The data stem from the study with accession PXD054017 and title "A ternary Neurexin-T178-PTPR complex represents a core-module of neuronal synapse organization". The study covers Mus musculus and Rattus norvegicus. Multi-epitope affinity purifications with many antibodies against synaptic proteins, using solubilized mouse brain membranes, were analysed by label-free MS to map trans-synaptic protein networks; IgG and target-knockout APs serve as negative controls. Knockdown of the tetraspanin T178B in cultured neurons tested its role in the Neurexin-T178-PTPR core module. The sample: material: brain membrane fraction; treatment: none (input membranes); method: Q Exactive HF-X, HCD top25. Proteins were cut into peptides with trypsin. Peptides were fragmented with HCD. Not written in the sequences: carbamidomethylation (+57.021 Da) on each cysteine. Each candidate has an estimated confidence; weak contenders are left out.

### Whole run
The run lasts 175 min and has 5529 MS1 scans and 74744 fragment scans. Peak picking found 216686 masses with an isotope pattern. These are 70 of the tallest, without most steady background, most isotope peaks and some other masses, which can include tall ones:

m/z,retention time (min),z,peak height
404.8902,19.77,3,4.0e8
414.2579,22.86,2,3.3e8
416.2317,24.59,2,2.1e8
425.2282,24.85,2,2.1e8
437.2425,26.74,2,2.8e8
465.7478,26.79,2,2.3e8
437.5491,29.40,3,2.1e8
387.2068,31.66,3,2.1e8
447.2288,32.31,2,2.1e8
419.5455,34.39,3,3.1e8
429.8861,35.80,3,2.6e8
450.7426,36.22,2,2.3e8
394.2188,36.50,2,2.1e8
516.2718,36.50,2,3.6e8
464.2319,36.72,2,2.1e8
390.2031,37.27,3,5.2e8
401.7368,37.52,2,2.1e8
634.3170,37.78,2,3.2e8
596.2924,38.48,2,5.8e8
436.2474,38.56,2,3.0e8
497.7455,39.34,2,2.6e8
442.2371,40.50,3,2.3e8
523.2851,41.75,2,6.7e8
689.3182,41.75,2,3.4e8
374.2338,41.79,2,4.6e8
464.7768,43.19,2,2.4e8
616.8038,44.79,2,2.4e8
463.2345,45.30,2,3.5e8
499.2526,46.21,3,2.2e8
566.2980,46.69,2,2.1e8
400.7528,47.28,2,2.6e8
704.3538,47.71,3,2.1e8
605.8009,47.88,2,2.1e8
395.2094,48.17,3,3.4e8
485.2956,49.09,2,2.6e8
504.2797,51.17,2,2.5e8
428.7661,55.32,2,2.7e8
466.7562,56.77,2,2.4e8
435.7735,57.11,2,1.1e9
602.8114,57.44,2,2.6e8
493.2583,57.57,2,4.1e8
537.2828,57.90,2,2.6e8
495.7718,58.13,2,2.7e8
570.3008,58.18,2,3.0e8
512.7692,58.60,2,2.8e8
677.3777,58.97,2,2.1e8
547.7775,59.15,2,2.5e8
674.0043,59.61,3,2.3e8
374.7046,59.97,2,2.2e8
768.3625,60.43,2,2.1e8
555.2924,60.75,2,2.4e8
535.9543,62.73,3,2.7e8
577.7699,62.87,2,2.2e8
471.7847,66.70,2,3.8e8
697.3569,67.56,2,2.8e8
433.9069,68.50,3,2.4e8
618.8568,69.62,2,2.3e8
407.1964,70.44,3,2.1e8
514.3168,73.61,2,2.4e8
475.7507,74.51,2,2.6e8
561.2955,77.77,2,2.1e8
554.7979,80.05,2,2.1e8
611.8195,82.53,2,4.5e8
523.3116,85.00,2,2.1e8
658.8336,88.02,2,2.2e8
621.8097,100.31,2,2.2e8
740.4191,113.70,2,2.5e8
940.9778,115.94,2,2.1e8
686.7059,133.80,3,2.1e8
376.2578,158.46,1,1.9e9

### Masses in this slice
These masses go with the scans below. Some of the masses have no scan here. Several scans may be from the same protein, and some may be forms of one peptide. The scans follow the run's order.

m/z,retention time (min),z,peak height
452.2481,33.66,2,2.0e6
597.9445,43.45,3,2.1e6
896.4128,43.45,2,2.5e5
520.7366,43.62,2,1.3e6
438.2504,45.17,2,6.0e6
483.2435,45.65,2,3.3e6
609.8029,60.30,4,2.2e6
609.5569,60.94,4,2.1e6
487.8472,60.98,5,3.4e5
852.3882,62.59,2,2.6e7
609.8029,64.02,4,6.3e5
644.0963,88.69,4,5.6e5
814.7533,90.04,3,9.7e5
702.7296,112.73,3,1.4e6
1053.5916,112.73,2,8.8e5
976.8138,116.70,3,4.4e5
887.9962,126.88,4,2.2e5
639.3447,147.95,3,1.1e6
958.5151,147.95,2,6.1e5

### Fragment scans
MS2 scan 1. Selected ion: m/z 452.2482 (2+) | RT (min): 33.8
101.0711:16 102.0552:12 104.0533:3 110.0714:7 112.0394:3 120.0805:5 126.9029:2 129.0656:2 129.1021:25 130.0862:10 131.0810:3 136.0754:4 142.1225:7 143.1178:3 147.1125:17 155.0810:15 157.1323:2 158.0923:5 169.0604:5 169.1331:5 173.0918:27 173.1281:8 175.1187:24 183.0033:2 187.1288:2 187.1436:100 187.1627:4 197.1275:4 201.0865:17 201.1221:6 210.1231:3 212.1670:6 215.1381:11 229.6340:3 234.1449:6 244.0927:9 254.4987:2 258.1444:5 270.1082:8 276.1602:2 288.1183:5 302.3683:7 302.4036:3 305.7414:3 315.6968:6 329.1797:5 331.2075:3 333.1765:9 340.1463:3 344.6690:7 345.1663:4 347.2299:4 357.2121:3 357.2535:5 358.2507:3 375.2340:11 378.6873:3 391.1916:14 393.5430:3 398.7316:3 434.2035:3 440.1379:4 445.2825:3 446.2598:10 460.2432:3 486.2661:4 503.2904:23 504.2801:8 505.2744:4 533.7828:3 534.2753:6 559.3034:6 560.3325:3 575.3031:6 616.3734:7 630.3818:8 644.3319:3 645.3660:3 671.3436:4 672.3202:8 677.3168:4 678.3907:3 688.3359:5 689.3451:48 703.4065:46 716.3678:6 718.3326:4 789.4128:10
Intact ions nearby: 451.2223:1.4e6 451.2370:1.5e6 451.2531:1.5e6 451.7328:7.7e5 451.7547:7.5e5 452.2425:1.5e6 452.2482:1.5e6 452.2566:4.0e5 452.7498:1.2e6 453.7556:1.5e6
Annotation: 101.07 [imm Q], 102.06 [imm E], 158.09 [y1-NH3], 173.09 [a2], 175.12 [y1], 201.09 [b2], 270.11 [b3-H2O], 288.12 [b3], 329.18 [SLQ internal], 375.23 [y3], 486.27 [y4-NH3], 503.29 [y4], 616.37 [y5], 703.41 [y6]
Proposed peptide: AESLQVTR [high]

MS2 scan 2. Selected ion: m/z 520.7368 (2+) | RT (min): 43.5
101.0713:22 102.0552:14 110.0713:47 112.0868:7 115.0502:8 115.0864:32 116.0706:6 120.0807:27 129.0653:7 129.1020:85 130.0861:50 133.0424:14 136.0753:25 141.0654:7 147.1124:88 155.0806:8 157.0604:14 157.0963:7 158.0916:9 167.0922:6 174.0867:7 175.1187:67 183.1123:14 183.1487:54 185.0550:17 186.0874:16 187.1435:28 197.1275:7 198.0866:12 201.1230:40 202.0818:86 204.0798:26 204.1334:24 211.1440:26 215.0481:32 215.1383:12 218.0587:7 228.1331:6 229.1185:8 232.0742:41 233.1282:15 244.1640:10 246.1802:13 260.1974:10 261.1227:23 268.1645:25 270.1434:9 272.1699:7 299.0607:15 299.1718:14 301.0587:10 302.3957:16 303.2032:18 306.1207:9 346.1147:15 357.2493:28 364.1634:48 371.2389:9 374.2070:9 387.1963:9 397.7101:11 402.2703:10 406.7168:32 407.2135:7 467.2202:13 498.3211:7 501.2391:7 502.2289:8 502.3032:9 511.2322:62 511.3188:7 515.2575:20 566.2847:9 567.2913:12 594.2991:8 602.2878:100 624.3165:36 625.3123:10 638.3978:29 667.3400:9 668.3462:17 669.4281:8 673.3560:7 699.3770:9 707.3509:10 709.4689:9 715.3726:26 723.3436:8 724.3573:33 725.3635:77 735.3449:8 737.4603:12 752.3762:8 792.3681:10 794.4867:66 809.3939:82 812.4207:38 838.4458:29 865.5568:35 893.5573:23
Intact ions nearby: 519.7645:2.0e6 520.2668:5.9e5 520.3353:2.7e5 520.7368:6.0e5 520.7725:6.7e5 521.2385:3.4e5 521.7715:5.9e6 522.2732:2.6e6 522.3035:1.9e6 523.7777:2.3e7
Annotation: 101.07 [imm Q], 120.08 [imm F], 129.10 [y1-H2O], 130.09 [y1-NH3], 133.04 [imm C(cam)], 147.11 [y1], 204.08 [a2], 204.13 [y2], 232.07 [b2], 299.17 [GQI internal], 346.11 [CGQ internal], 364.16 [y3], 511.23 [y4], 624.32 [y5], 625.31 [y5 13C], 735.34 [y6-NH3], 752.38 [y6], 792.37 [y7-NH3], 809.39 [y7]
Proposed peptide: ACGQIFCGK [very high]
From: Hepatocyte growth factor-regulated tyrosine kinase substrate (Hgs, Q99LI8)
Another precursor seems to contribute: SNIGTVYER, 2+, precursor 519.76. Ions: 175.12 [y1], 202.08 [b2], 467.22 [y3], 566.28 [y4], 667.34 [y5], 724.36 [y6]

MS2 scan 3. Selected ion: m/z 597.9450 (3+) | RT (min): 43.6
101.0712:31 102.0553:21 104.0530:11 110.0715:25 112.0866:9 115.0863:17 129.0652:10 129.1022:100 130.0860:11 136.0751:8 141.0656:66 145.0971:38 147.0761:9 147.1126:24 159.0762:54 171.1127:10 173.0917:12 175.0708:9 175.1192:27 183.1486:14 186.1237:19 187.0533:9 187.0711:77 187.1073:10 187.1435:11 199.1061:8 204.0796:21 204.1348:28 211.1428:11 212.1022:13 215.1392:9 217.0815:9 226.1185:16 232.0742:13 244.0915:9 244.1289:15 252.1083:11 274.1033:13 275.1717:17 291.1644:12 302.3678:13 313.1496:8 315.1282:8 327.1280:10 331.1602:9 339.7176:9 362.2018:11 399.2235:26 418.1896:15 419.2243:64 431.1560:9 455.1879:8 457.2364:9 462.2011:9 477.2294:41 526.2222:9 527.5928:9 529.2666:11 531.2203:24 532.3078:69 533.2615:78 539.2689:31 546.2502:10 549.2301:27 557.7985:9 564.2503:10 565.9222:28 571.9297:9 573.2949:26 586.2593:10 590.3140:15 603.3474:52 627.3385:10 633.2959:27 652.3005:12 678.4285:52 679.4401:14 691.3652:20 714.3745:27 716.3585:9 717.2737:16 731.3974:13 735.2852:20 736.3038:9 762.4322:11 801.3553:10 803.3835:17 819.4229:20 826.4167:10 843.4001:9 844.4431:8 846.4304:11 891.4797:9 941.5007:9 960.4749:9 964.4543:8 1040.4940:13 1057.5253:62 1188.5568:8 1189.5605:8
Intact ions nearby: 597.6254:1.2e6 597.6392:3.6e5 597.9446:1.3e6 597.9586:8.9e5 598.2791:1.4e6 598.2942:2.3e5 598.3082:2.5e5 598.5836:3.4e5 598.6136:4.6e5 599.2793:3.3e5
Annotation: 101.07 [imm Q], 104.05 [imm M], 129.10 [y1-H2O], 130.09 [y1-NH3], 147.11 [y1], 159.08 [a2], 173.09 [y4-NH3++], 186.12 [y2-H2O], 187.07 [b2], 187.11 [y2-NH3], 204.13 [y2], 274.10 [b3], 275.17 [y3], 313.15 [SDK-H2O internal], 315.13 [DQA internal], 327.13 [PND internal], 331.16 [SDK internal], 362.20 [y4], 418.19 [SSDK internal], 419.22 [y5], 455.19 [PNDQ internal], 462.20 [SDKM internal], 526.22 [PNDQA internal], 529.27 [y11++], 531.22 [b10++], 532.31 [y6], 603.35 [y7], 714.37 [y8-NH3], 716.36 [y14++], 731.40 [y8], 735.29 [b7], 803.38 [y16++], 846.43 [y9], 960.47 [y10], 1040.49 [y11-NH3], 1057.53 [y11], 1188.56 [y12], 1189.56 [y12 13C]
Proposed peptide: ADSSDKMPNDQALGSAGK [very high]
From: Neogenin (Neo1, P97798)

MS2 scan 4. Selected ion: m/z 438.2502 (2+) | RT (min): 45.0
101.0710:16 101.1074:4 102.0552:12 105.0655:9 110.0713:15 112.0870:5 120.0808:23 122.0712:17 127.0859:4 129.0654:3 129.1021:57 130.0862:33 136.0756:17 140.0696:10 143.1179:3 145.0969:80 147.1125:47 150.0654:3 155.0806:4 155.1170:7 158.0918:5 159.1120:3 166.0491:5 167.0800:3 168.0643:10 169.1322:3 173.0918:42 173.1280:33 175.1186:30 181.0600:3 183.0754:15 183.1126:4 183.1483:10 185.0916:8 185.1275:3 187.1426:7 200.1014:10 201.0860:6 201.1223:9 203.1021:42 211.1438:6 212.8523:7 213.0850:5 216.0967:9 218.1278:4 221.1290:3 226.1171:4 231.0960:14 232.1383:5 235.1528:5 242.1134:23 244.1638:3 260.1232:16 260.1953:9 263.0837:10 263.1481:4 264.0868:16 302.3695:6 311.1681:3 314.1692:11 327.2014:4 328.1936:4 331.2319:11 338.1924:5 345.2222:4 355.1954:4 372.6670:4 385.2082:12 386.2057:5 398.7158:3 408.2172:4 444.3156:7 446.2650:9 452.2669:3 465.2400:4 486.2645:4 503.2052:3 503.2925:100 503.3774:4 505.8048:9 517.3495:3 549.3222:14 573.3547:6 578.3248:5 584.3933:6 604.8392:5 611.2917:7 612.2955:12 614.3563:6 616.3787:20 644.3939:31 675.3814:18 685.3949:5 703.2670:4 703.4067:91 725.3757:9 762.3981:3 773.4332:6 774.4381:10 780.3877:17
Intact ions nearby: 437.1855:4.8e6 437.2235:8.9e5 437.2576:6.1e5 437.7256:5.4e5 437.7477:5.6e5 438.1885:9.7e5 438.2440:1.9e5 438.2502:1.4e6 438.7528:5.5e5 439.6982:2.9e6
Annotation: 112.09 [imm R-NH3], 145.10 [a2], 155.08 [b2-H2O], 158.09 [y1-NH3], 173.09 [b2], 175.12 [y1], 232.14 [y2], 242.11 [b3-H2O], 260.12 [b3], 328.19 [y3-NH3], 345.22 [y3], 355.20 [b4-H2O], 446.27 [y4], 486.26 [y5-NH3], 503.29 [y5], 616.38 [y6], 685.39 [y7-H2O], 703.41 [y7], 774.44 [y8]
Proposed peptide: TASIGTLGR [very high]
From: Neogenin (Neo1, P97798)

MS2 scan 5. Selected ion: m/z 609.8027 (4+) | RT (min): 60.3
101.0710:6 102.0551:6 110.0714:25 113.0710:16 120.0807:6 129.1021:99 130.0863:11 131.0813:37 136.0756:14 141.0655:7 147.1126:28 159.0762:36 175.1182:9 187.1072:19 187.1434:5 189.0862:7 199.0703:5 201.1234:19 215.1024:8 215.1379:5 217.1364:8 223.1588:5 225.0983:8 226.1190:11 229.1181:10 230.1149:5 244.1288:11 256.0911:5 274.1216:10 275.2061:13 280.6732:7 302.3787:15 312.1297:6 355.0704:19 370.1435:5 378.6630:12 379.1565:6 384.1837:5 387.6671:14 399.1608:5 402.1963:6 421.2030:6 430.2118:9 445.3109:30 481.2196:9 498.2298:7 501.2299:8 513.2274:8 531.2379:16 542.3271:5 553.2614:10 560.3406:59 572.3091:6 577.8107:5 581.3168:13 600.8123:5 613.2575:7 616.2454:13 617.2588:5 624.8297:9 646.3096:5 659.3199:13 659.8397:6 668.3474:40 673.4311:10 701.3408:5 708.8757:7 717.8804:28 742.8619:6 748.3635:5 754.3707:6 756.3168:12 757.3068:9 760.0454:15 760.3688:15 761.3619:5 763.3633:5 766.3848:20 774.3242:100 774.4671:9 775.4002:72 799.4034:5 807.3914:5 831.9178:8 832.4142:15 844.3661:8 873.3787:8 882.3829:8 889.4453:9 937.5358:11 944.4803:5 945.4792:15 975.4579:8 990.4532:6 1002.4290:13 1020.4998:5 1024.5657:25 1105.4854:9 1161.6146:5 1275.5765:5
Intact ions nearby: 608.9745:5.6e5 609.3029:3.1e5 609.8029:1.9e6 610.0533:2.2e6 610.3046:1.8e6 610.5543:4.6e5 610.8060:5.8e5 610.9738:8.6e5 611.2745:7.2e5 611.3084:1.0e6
Annotation: 101.07 [imm Q], 102.06 [imm E], 110.07 [imm H], 129.10 [y1-H2O], 130.09 [y1-NH3], 131.08 [a2], 136.08 [imm Y], 141.07 [b2-H2O], 147.11 [y1], 159.08 [b2], 187.11 [VS internal], 187.14 [TI-CO internal], 201.12 [DI-CO internal], 215.10 [DV internal], 215.14 [TI internal], 223.16 [y4++], 225.10 [SH internal], 229.12 [DI internal], 244.13 [DK internal], 256.09 [b3-H2O], 275.21 [y2], 280.67 [y5++], 312.13 [SSH internal], 378.66 [b7-H2O++], 379.16 [b7-NH3++], 384.18 [b4-H2O], 387.67 [b7++], 399.16 [SSHS internal], 402.20 [b4], 445.31 [y4], 501.23 [DKEQ internal], 513.23 [b5-H2O], 531.24 [b5], 560.34 [y5], 572.31 [y10-H2O++], 581.32 [y10++], 624.83 [y11++], 659.84 [y12-NH3++], 668.35 [y12++], 673.43 [y6], 708.88 [y13-H2O++], 717.88 [y13++], 756.32 [b7-H2O], 757.31 [b7-NH3], 760.05 [y20+++], 760.37 [y20+++ 13C], 766.38 [y14-H2O++], 774.32 [b7], 774.47 [y7], 775.40 [y14++], 873.38 [b16-H2O++], 882.38 [b16++], 889.45 [y16++], 937.54 [y8], 944.48 [y17-H2O++], 1002.43 [b9], 1024.57 [y9], 1161.61 [y10], 1275.58 [b12]
Proposed peptide: GTDKEQDIDVSSHSYTIN[+0.9840]GLKK [very high]
From: Neogenin (Neo1, P97798)

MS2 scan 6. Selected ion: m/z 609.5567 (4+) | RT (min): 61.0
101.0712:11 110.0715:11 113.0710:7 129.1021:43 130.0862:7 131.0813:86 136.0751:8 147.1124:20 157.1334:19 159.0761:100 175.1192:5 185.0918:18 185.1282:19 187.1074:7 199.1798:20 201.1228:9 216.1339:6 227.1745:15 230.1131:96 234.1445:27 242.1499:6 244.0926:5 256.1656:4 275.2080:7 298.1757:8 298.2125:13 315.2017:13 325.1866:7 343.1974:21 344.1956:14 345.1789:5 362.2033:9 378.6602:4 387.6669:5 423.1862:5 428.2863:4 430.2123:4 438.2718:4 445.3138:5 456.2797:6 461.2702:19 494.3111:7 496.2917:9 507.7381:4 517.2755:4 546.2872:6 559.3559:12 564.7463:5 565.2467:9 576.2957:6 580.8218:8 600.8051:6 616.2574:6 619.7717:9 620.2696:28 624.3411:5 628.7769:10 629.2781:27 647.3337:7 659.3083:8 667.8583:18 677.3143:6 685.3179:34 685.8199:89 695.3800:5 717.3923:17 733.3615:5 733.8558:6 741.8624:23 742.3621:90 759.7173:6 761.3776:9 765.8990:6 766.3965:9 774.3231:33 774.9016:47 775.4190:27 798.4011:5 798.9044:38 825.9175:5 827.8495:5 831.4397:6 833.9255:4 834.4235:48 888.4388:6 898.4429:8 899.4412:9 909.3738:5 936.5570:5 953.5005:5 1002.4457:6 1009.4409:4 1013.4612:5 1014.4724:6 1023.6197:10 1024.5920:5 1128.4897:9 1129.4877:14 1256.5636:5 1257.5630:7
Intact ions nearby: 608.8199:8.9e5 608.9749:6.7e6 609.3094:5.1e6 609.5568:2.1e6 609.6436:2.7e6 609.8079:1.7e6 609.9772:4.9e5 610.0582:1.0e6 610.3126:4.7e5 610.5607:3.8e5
Compared with scan 5, this peptide measures about 0.98 Da lighter. Recurring here: scan 5's b2, b7, b7++, b9, y1, y2 and y4. Shifted by that mass, divided by the ion's charge: that scan's y5 to 559.36, y8 to 936.56, y10++ to 580.82, y11++ to 624.34, y12++ to 667.86.
Annotation: 101.07 [imm Q], 110.07 [imm H], 129.10 [y1-H2O], 130.09 [y1-NH3], 131.08 [a2], 136.08 [imm Y], 147.11 [y1], 159.08 [b2], 275.21 [y2], 345.18 [TDK internal], 378.66 [b7-H2O++], 387.67 [b7++], 428.29 [y4-NH3], 445.31 [y4], 559.36 [y5], 580.82 [y10++], 624.34 [y11++], 629.28 [b12-H2O++], 659.31 [b6], 667.86 [y12++], 717.39 [y13++], 759.72 [y20+++], 765.90 [y14-H2O++], 766.40 [y14-NH3++], 774.32 [b7], 774.90 [y14++], 831.44 [y15++], 936.56 [y8], 1002.45 [b9], 1257.56 [b12-H2O]
Proposed peptide: GTDKEQDIDVSSHSYTINGLKK [very high]
From: Neogenin (Neo1, P97798)

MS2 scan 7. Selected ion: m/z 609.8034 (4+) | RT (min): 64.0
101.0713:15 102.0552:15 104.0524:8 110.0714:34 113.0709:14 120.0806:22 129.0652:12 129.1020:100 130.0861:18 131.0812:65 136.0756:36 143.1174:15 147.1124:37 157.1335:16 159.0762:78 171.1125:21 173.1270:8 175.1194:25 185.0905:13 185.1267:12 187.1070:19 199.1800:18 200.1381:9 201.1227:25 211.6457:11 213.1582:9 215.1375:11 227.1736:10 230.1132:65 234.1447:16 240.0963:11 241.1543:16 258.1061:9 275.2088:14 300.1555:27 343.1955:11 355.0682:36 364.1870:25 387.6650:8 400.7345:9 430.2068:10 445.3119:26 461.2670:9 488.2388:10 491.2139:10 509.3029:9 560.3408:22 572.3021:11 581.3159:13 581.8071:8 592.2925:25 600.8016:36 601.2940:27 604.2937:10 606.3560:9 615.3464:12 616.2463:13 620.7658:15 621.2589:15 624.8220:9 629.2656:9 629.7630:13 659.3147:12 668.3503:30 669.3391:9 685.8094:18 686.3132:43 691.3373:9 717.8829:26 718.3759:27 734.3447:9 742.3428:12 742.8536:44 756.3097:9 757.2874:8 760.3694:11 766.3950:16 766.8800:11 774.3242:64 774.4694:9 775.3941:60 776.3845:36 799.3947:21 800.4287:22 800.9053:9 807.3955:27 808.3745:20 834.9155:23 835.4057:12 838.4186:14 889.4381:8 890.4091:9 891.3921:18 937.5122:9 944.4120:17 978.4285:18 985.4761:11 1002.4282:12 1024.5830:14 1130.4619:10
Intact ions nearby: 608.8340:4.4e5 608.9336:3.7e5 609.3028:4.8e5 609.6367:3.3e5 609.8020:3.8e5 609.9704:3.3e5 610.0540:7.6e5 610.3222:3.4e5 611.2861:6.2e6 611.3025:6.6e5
The same precursor as scan 5, but 4 min later. Recurring here: scan 5's y7, y9, y10++, y11++, y12++, y13++, y14++ and y16++.
Annotation: 101.07 [imm Q], 102.06 [imm E], 110.07 [imm H], 129.10 [y1-H2O], 130.09 [y1-NH3], 131.08 [a2], 136.08 [imm Y], 147.11 [y1], 159.08 [b2], 275.21 [y2], 387.67 [b7++], 445.31 [y4], 560.34 [y5], 572.30 [y10-H2O++], 581.32 [y10++], 624.82 [y11++], 629.76 [b12-NH3++], 668.35 [y12++], 717.88 [y13++], 718.38 [y13++ 13C], 756.31 [b7-H2O], 757.29 [b7-NH3], 766.40 [y14-H2O++], 766.88 [y14-NH3++], 774.32 [b7], 774.47 [y7], 775.39 [y14++], 889.44 [y16++], 1002.43 [b9], 1024.58 [y9]
Proposed peptide: GTDKEQDIDVSSHSYTIN[+0.9840]GLKK [very high]
From: Neogenin (Neo1, P97798)

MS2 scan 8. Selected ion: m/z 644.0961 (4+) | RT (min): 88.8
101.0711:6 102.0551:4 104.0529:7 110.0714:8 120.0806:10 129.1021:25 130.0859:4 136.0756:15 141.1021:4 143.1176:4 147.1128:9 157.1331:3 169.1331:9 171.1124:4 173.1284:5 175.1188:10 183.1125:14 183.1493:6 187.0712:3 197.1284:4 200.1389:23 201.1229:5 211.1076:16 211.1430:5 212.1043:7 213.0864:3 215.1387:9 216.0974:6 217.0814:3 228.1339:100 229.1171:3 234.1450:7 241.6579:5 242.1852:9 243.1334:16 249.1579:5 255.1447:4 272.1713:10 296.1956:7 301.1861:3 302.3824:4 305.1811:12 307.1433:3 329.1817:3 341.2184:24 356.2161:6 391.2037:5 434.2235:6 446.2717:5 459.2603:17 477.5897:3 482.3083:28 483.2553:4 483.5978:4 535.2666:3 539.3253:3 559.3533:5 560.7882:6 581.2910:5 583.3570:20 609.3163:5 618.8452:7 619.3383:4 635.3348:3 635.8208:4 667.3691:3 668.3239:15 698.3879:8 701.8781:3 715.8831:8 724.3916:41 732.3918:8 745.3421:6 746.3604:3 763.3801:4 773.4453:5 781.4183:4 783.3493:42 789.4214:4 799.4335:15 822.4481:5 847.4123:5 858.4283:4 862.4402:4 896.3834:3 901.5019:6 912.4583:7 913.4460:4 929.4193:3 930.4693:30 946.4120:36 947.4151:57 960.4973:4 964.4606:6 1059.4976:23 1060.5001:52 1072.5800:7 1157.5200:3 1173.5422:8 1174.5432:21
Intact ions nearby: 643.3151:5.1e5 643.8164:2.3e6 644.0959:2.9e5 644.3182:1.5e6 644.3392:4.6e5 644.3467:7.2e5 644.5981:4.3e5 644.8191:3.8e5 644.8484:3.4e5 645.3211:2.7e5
Annotation: 102.06 [imm E], 104.05 [imm M], 175.12 [y1], 215.14 [a2], 234.15 [b4-NH3++], 241.66 [y4++], 243.13 [b2], 255.14 [y2-NH3], 272.17 [y2], 356.22 [b3], 482.31 [y4], 583.36 [y5], 618.85 [b11++], 619.34 [b11++ 13C], 667.37 [b12++], 698.39 [y6], 715.88 [b13-NH3++], 724.39 [b13++], 781.42 [y7-H2O], 799.43 [y7], 822.45 [b15++], 912.46 [y8-H2O], 913.45 [y8-NH3], 930.47 [y8]
Proposed peptide: LELKPIDKSPDPNPVMTDTPIPR [very high]
From: Neogenin (Neo1, P97798)
Another precursor seems to contribute: INLYDSFEASK, 2+, precursor 643.82. Ions: 147.11 [y1], 228.13 [b2], 305.18 [y3], 341.22 [b3], 434.22 [y4], 581.29 [y5], 668.32 [y6], 783.35 [y7], 946.41 [y8], 1059.50 [y9], 1173.54 [y10]

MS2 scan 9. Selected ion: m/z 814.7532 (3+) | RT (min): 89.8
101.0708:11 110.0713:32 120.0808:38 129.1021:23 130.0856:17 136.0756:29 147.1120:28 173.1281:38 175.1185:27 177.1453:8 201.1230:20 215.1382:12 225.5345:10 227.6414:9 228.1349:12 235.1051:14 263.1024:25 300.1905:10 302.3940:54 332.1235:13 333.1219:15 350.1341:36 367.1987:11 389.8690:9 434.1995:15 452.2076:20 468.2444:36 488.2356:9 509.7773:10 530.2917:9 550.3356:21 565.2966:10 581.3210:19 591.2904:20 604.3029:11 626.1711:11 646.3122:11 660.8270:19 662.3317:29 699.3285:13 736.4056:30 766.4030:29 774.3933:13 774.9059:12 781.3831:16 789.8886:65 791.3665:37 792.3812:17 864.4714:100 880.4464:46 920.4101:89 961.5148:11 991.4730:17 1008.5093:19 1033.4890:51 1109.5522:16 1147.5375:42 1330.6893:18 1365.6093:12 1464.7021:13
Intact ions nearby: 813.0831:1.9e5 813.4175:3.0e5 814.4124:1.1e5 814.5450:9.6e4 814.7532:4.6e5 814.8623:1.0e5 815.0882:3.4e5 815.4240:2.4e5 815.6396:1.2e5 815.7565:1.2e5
Annotation: 101.07 [imm Q], 110.07 [imm H], 129.10 [y1-H2O], 130.09 [y1-NH3], 136.08 [imm Y], 147.11 [y1], 173.13 [a2], 201.12 [b2], 215.14 [IT internal], 300.19 [b3], 367.20 [y3], 452.21 [HWQ internal], 468.24 [y4], 550.34 [b5], 581.32 [y5], 736.41 [b6], 766.40 [y7], 781.38 [y15-NH3++], 789.89 [y15++], 864.47 [b7], 880.45 [y8], 961.51 [b8], 991.47 [y9-NH3], 1008.51 [y9], 1109.55 [y10], 1464.70 [y14-NH3]
Proposed peptide: SIVIHWQPPSSTTQNGQITGYK [very high]
From: Neogenin (Neo1, P97798)

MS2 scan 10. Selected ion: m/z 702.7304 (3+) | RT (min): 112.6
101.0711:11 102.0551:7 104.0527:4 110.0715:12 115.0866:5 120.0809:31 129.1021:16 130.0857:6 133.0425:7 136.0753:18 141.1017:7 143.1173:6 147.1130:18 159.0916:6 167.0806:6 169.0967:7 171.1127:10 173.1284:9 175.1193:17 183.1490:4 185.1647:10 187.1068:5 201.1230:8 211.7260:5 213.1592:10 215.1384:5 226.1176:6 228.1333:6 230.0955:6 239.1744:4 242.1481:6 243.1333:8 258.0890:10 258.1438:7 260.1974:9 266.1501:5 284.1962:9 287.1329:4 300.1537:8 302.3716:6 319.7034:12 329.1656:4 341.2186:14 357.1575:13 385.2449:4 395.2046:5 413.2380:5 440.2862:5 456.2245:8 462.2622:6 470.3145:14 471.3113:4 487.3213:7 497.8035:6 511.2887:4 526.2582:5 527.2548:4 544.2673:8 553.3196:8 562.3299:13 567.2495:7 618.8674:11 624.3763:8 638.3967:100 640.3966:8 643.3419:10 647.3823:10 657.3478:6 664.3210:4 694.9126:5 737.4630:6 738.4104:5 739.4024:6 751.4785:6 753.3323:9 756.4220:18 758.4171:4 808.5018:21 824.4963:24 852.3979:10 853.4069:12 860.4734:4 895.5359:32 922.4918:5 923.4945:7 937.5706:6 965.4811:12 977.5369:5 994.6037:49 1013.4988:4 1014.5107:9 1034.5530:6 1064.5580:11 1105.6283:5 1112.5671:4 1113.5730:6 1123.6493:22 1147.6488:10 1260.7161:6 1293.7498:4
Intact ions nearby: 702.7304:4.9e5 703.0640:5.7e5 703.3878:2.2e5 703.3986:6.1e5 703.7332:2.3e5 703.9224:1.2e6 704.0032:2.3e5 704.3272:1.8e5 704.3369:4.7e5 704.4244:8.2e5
Annotation: 101.07 [imm Q], 133.04 [imm C(cam)], 173.13 [a2], 175.12 [y1], 201.12 [b2], 258.14 [b3], 266.15 [PAP internal], 284.20 [AVL internal], 287.13 [TGQ internal], 319.70 [y6++], 357.16 [PCV internal], 456.22 [PCVV internal], 470.31 [y4], 471.31 [y4 13C], 497.80 [y10++], 526.26 [b6-H2O], 544.27 [b6], 638.40 [y6], 643.34 [b7], 738.41 [b8-H2O], 739.40 [b8-NH3], 751.48 [y7], 756.42 [b8], 808.50 [y8], 895.54 [y9], 994.60 [y10], 1013.50 [b10], 1112.57 [b11]
Proposed peptide: VTGQSAVLPCVVSGLPAPVVR [very high]
From: Neogenin (Neo1, P97798)

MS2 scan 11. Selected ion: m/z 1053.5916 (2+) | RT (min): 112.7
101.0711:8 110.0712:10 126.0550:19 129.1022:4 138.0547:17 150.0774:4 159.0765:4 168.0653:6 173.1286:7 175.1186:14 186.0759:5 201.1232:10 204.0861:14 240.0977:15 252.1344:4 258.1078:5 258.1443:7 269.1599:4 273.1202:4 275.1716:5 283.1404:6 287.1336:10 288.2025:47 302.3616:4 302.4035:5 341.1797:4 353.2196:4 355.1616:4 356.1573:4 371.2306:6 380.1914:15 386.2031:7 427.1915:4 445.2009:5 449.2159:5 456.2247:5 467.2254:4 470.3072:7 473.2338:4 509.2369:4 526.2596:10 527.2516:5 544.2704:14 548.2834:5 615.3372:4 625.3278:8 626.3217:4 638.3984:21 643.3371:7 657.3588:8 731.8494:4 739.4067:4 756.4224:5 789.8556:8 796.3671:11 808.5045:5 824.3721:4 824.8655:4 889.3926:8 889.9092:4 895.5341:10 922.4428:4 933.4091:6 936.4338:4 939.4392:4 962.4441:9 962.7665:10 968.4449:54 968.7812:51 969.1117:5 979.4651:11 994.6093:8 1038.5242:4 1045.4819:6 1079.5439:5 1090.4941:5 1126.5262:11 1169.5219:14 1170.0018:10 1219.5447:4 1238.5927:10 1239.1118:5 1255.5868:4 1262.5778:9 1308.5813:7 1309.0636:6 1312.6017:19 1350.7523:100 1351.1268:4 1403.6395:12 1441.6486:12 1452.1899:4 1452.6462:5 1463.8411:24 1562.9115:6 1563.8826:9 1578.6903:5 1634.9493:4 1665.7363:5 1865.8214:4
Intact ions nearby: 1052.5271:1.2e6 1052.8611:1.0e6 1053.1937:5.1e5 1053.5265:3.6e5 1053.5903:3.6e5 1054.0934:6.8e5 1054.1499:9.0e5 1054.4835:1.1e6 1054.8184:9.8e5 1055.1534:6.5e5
Same neutral mass as scan 10, at another charge and at about the same time. Recurring here: that scan's b7, b8, y1, y4, y6, y8, y9 and y10.
Annotation: 101.07 [imm Q], 173.13 [a2], 175.12 [y1], 201.12 [b2], 258.14 [b3], 273.12 [GQS internal], 287.13 [TGQ internal], 371.23 [SAVL internal], 386.20 [b4], 456.22 [PCVV internal], 470.31 [y4], 473.23 [b5], 526.26 [b6-H2O], 544.27 [b6], 615.34 [a7], 625.33 [b7-H2O], 626.32 [b7-H2O 13C], 638.40 [y6], 643.34 [b7], 756.42 [b8], 808.50 [y8], 895.53 [y9], 994.61 [y10], 1350.75 [y13], 1463.84 [y14], 1562.91 [y15]
Proposed peptide: VTGQSAVLPCVVSGLPAPVVR [very high]
From: Neogenin (Neo1, P97798)

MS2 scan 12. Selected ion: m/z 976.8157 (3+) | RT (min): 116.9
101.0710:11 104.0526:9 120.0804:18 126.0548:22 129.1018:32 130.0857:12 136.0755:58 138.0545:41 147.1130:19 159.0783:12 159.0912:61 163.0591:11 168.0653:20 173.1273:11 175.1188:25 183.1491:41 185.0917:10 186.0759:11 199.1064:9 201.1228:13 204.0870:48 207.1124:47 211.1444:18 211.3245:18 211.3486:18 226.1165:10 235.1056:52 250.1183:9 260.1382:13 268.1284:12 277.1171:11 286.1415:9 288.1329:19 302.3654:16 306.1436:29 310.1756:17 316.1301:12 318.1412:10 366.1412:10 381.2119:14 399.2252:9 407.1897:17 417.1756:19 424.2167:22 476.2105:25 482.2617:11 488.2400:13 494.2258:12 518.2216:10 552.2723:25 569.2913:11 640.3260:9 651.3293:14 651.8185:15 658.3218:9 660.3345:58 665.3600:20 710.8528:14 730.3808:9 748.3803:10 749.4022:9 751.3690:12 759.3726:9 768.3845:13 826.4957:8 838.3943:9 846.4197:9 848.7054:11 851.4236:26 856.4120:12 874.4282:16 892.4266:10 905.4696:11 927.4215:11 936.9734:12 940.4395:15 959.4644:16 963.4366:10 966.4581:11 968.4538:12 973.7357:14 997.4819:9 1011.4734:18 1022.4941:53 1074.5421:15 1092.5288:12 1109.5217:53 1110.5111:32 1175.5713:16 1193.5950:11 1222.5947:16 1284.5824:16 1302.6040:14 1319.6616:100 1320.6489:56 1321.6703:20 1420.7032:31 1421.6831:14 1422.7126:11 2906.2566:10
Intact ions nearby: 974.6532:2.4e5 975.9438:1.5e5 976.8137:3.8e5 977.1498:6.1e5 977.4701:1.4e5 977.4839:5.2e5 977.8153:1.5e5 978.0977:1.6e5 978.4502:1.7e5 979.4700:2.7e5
Annotation: 101.07 [imm Q], 129.10 [y1-H2O], 130.09 [y1-NH3], 136.08 [imm Y], 147.11 [y1], 159.09 [imm W], 173.13 [SI-CO internal], 183.15 [PL-CO internal], 185.09 [SP internal], 199.11 [PT internal], 201.12 [SI internal], 207.11 [a2], 211.14 [PL internal], 235.11 [b2], 268.13 [y4-NH3++], 286.14 [TSP internal], 288.13 [b3-H2O], 306.14 [b3], 310.18 [y2], 316.13 [WE internal], 399.23 [PTSI internal], 407.19 [b4], 417.18 [TWE internal], 424.22 [y3], 476.21 [b5-H2O], 494.23 [b5], 518.22 [TWET internal], 552.27 [y4], 651.33 [y12-H2O++], 651.82 [y12-NH3++], 660.33 [y12++], 665.36 [y5], 710.85 [y13++], 851.42 [y7], 874.43 [b9-H2O], 892.43 [b9], 959.46 [y17-H2O++], 968.45 [y17++], 1022.49 [y9], 1074.54 [b11-H2O], 1092.53 [b11], 1109.52 [y10], 1110.51 [y20-NH3++], 1175.57 [b12-H2O], 1193.60 [b12], 1222.59 [y11], 1302.60 [y12-NH3], 1319.66 [y12], 1320.65 [y12 13C], 1321.67 [y12 13C2], 1420.70 [y13], 1421.68 [y13 13C]
Proposed peptide: AYATSPTSITVTWETPLSGNGEIQNYK [very high]
From: Neogenin (Neo1, P97798)

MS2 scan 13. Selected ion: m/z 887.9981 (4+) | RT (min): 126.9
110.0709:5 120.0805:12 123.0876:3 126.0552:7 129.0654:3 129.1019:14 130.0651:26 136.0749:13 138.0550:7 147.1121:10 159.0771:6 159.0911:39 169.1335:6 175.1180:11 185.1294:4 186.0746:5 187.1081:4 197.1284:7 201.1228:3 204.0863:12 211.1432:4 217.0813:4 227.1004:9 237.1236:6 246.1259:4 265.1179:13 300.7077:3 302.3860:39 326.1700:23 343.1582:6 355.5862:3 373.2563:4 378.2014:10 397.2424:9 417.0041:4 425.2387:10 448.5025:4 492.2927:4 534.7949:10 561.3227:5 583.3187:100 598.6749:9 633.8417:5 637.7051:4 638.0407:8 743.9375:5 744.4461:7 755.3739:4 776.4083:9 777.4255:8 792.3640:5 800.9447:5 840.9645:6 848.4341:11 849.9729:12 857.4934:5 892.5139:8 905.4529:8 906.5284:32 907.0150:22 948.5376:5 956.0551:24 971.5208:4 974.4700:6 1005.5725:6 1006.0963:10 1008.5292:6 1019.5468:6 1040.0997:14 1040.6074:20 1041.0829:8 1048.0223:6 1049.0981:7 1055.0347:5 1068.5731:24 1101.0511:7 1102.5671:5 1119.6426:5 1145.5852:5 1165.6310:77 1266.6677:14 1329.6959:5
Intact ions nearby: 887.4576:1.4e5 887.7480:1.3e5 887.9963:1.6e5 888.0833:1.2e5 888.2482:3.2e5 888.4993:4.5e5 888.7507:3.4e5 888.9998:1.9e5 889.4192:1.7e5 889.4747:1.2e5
Annotation: 110.07 [imm H], 159.09 [imm W], 169.13 [a2], 175.12 [y1], 187.11 [VS internal], 197.13 [b2], 201.12 [SL internal], 211.14 [PL internal], 227.10 [PE internal], 326.17 [b3], 373.26 [y3], 397.24 [a4], 425.24 [b4], 534.79 [y9++], 583.32 [y10++], 633.84 [y11++], 637.71 [b18+++], 638.04 [b18+++ 13C], 840.96 [b16-H2O++], 849.97 [b16++], 906.53 [b17++], 907.02 [b17++ 13C], 956.06 [b18++], 971.52 [y8], 1005.57 [b19++], 1040.10 [b20-H2O++], 1040.61 [b20-NH3++], 1049.10 [b20++], 1068.57 [y9], 1165.63 [y10], 1266.67 [y11]
Proposed peptide: VPEVPSSLHVRPLVTSIVVSWTPPENQNIVVR [high]
From: Neogenin (Neo1, P97798)

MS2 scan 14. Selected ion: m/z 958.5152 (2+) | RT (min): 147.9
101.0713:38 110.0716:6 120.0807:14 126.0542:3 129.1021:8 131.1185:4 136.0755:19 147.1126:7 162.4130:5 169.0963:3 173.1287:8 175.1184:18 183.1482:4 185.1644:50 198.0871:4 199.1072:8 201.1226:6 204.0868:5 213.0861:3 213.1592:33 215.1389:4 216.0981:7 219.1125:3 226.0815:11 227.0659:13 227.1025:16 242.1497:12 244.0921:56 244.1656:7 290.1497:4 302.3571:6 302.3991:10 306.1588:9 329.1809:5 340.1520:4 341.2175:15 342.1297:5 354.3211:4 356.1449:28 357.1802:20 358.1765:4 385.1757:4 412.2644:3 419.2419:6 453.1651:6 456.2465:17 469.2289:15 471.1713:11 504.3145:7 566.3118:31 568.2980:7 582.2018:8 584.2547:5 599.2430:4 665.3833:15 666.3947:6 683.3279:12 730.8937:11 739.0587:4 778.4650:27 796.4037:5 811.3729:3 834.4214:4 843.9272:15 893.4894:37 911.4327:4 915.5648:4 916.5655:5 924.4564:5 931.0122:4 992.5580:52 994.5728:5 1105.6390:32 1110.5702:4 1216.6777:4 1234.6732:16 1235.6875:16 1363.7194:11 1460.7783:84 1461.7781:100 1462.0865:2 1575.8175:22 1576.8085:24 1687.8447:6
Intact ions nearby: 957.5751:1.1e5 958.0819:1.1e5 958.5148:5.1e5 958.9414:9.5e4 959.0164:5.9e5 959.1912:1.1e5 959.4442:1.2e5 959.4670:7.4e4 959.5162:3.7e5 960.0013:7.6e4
Annotation: 101.07 [imm Q], 120.08 [imm F], 175.12 [y1], 185.16 [a2], 199.11 [PE-CO internal], 213.09 [DP internal], 213.16 [b2], 216.10 [QD-CO internal], 227.10 [PE internal], 242.15 [LQ internal], 244.09 [QD internal], 306.16 [y2], 341.22 [b3], 342.13 [DPE internal], 356.14 [PEE internal], 357.18 [LQD internal], 419.24 [y3], 456.25 [b4], 469.23 [PEEI internal], 471.17 [DPEE internal], 566.31 [y4], 568.30 [PEEIV internal], 665.38 [y5], 666.39 [y5 13C], 683.33 [PEEIVD internal], 730.89 [y12++], 778.47 [y6], 811.37 [b7], 843.93 [y14-NH3++], 893.49 [y7], 924.46 [b8], 992.56 [y8], 1105.64 [y9], 1216.68 [y10-H2O], 1234.67 [y10], 1235.69 [y10 13C], 1363.72 [y11], 1460.78 [y12], 1461.78 [y12 13C], 1575.82 [y13], 1576.81 [y13 13C]
Proposed peptide: VLQDPEEIVDLVFLMR [very high]
From: Neogenin (Neo1, P97798)

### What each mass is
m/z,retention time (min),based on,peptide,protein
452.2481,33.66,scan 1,AESLQVTR,-
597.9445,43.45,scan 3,ADSSDKMPNDQALGSAGK,Neo1
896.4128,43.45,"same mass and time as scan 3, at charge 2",ADSSDKMPNDQALGSAGK,Neo1
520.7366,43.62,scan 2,ACGQIFCGK,Hgs
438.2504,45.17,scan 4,TASIGTLGR,Neo1
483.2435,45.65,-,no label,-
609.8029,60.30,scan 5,GTDKEQDIDVSSHSYTIN[+0.9840]GLKK,Neo1
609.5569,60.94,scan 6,GTDKEQDIDVSSHSYTINGLKK,Neo1
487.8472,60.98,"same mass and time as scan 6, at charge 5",GTDKEQDIDVSSHSYTINGLKK,Neo1
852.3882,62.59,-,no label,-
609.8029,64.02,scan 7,GTDKEQDIDVSSHSYTIN[+0.9840]GLKK,Neo1
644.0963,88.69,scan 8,LELKPIDKSPDPNPVMTDTPIPR,Neo1
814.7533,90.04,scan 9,SIVIHWQPPSSTTQNGQITGYK,Neo1
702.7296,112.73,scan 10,VTGQSAVLPCVVSGLPAPVVR,Neo1
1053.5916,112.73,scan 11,VTGQSAVLPCVVSGLPAPVVR,Neo1
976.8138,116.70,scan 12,AYATSPTSITVTWETPLSGNGEIQNYK,Neo1
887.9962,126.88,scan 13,VPEVPSSLHVRPLVTSIVVSWTPPENQNIVVR,Neo1
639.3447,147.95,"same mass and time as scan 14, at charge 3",VLQDPEEIVDLVFLMR,Neo1
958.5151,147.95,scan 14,VLQDPEEIVDLVFLMR,Neo1

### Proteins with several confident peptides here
- Scans 3, 4, 5, 6, 7, 8, 9, 10, 11, 12, 13 and 14: 9 peptides of Neogenin (Neo1, P97798). These scans cover residues 250-265, 272-292, 578-604, 611-632, 680-701, 769-800, 1085-1102, 1201-1223 and 1430-1438 of its 1492 residues.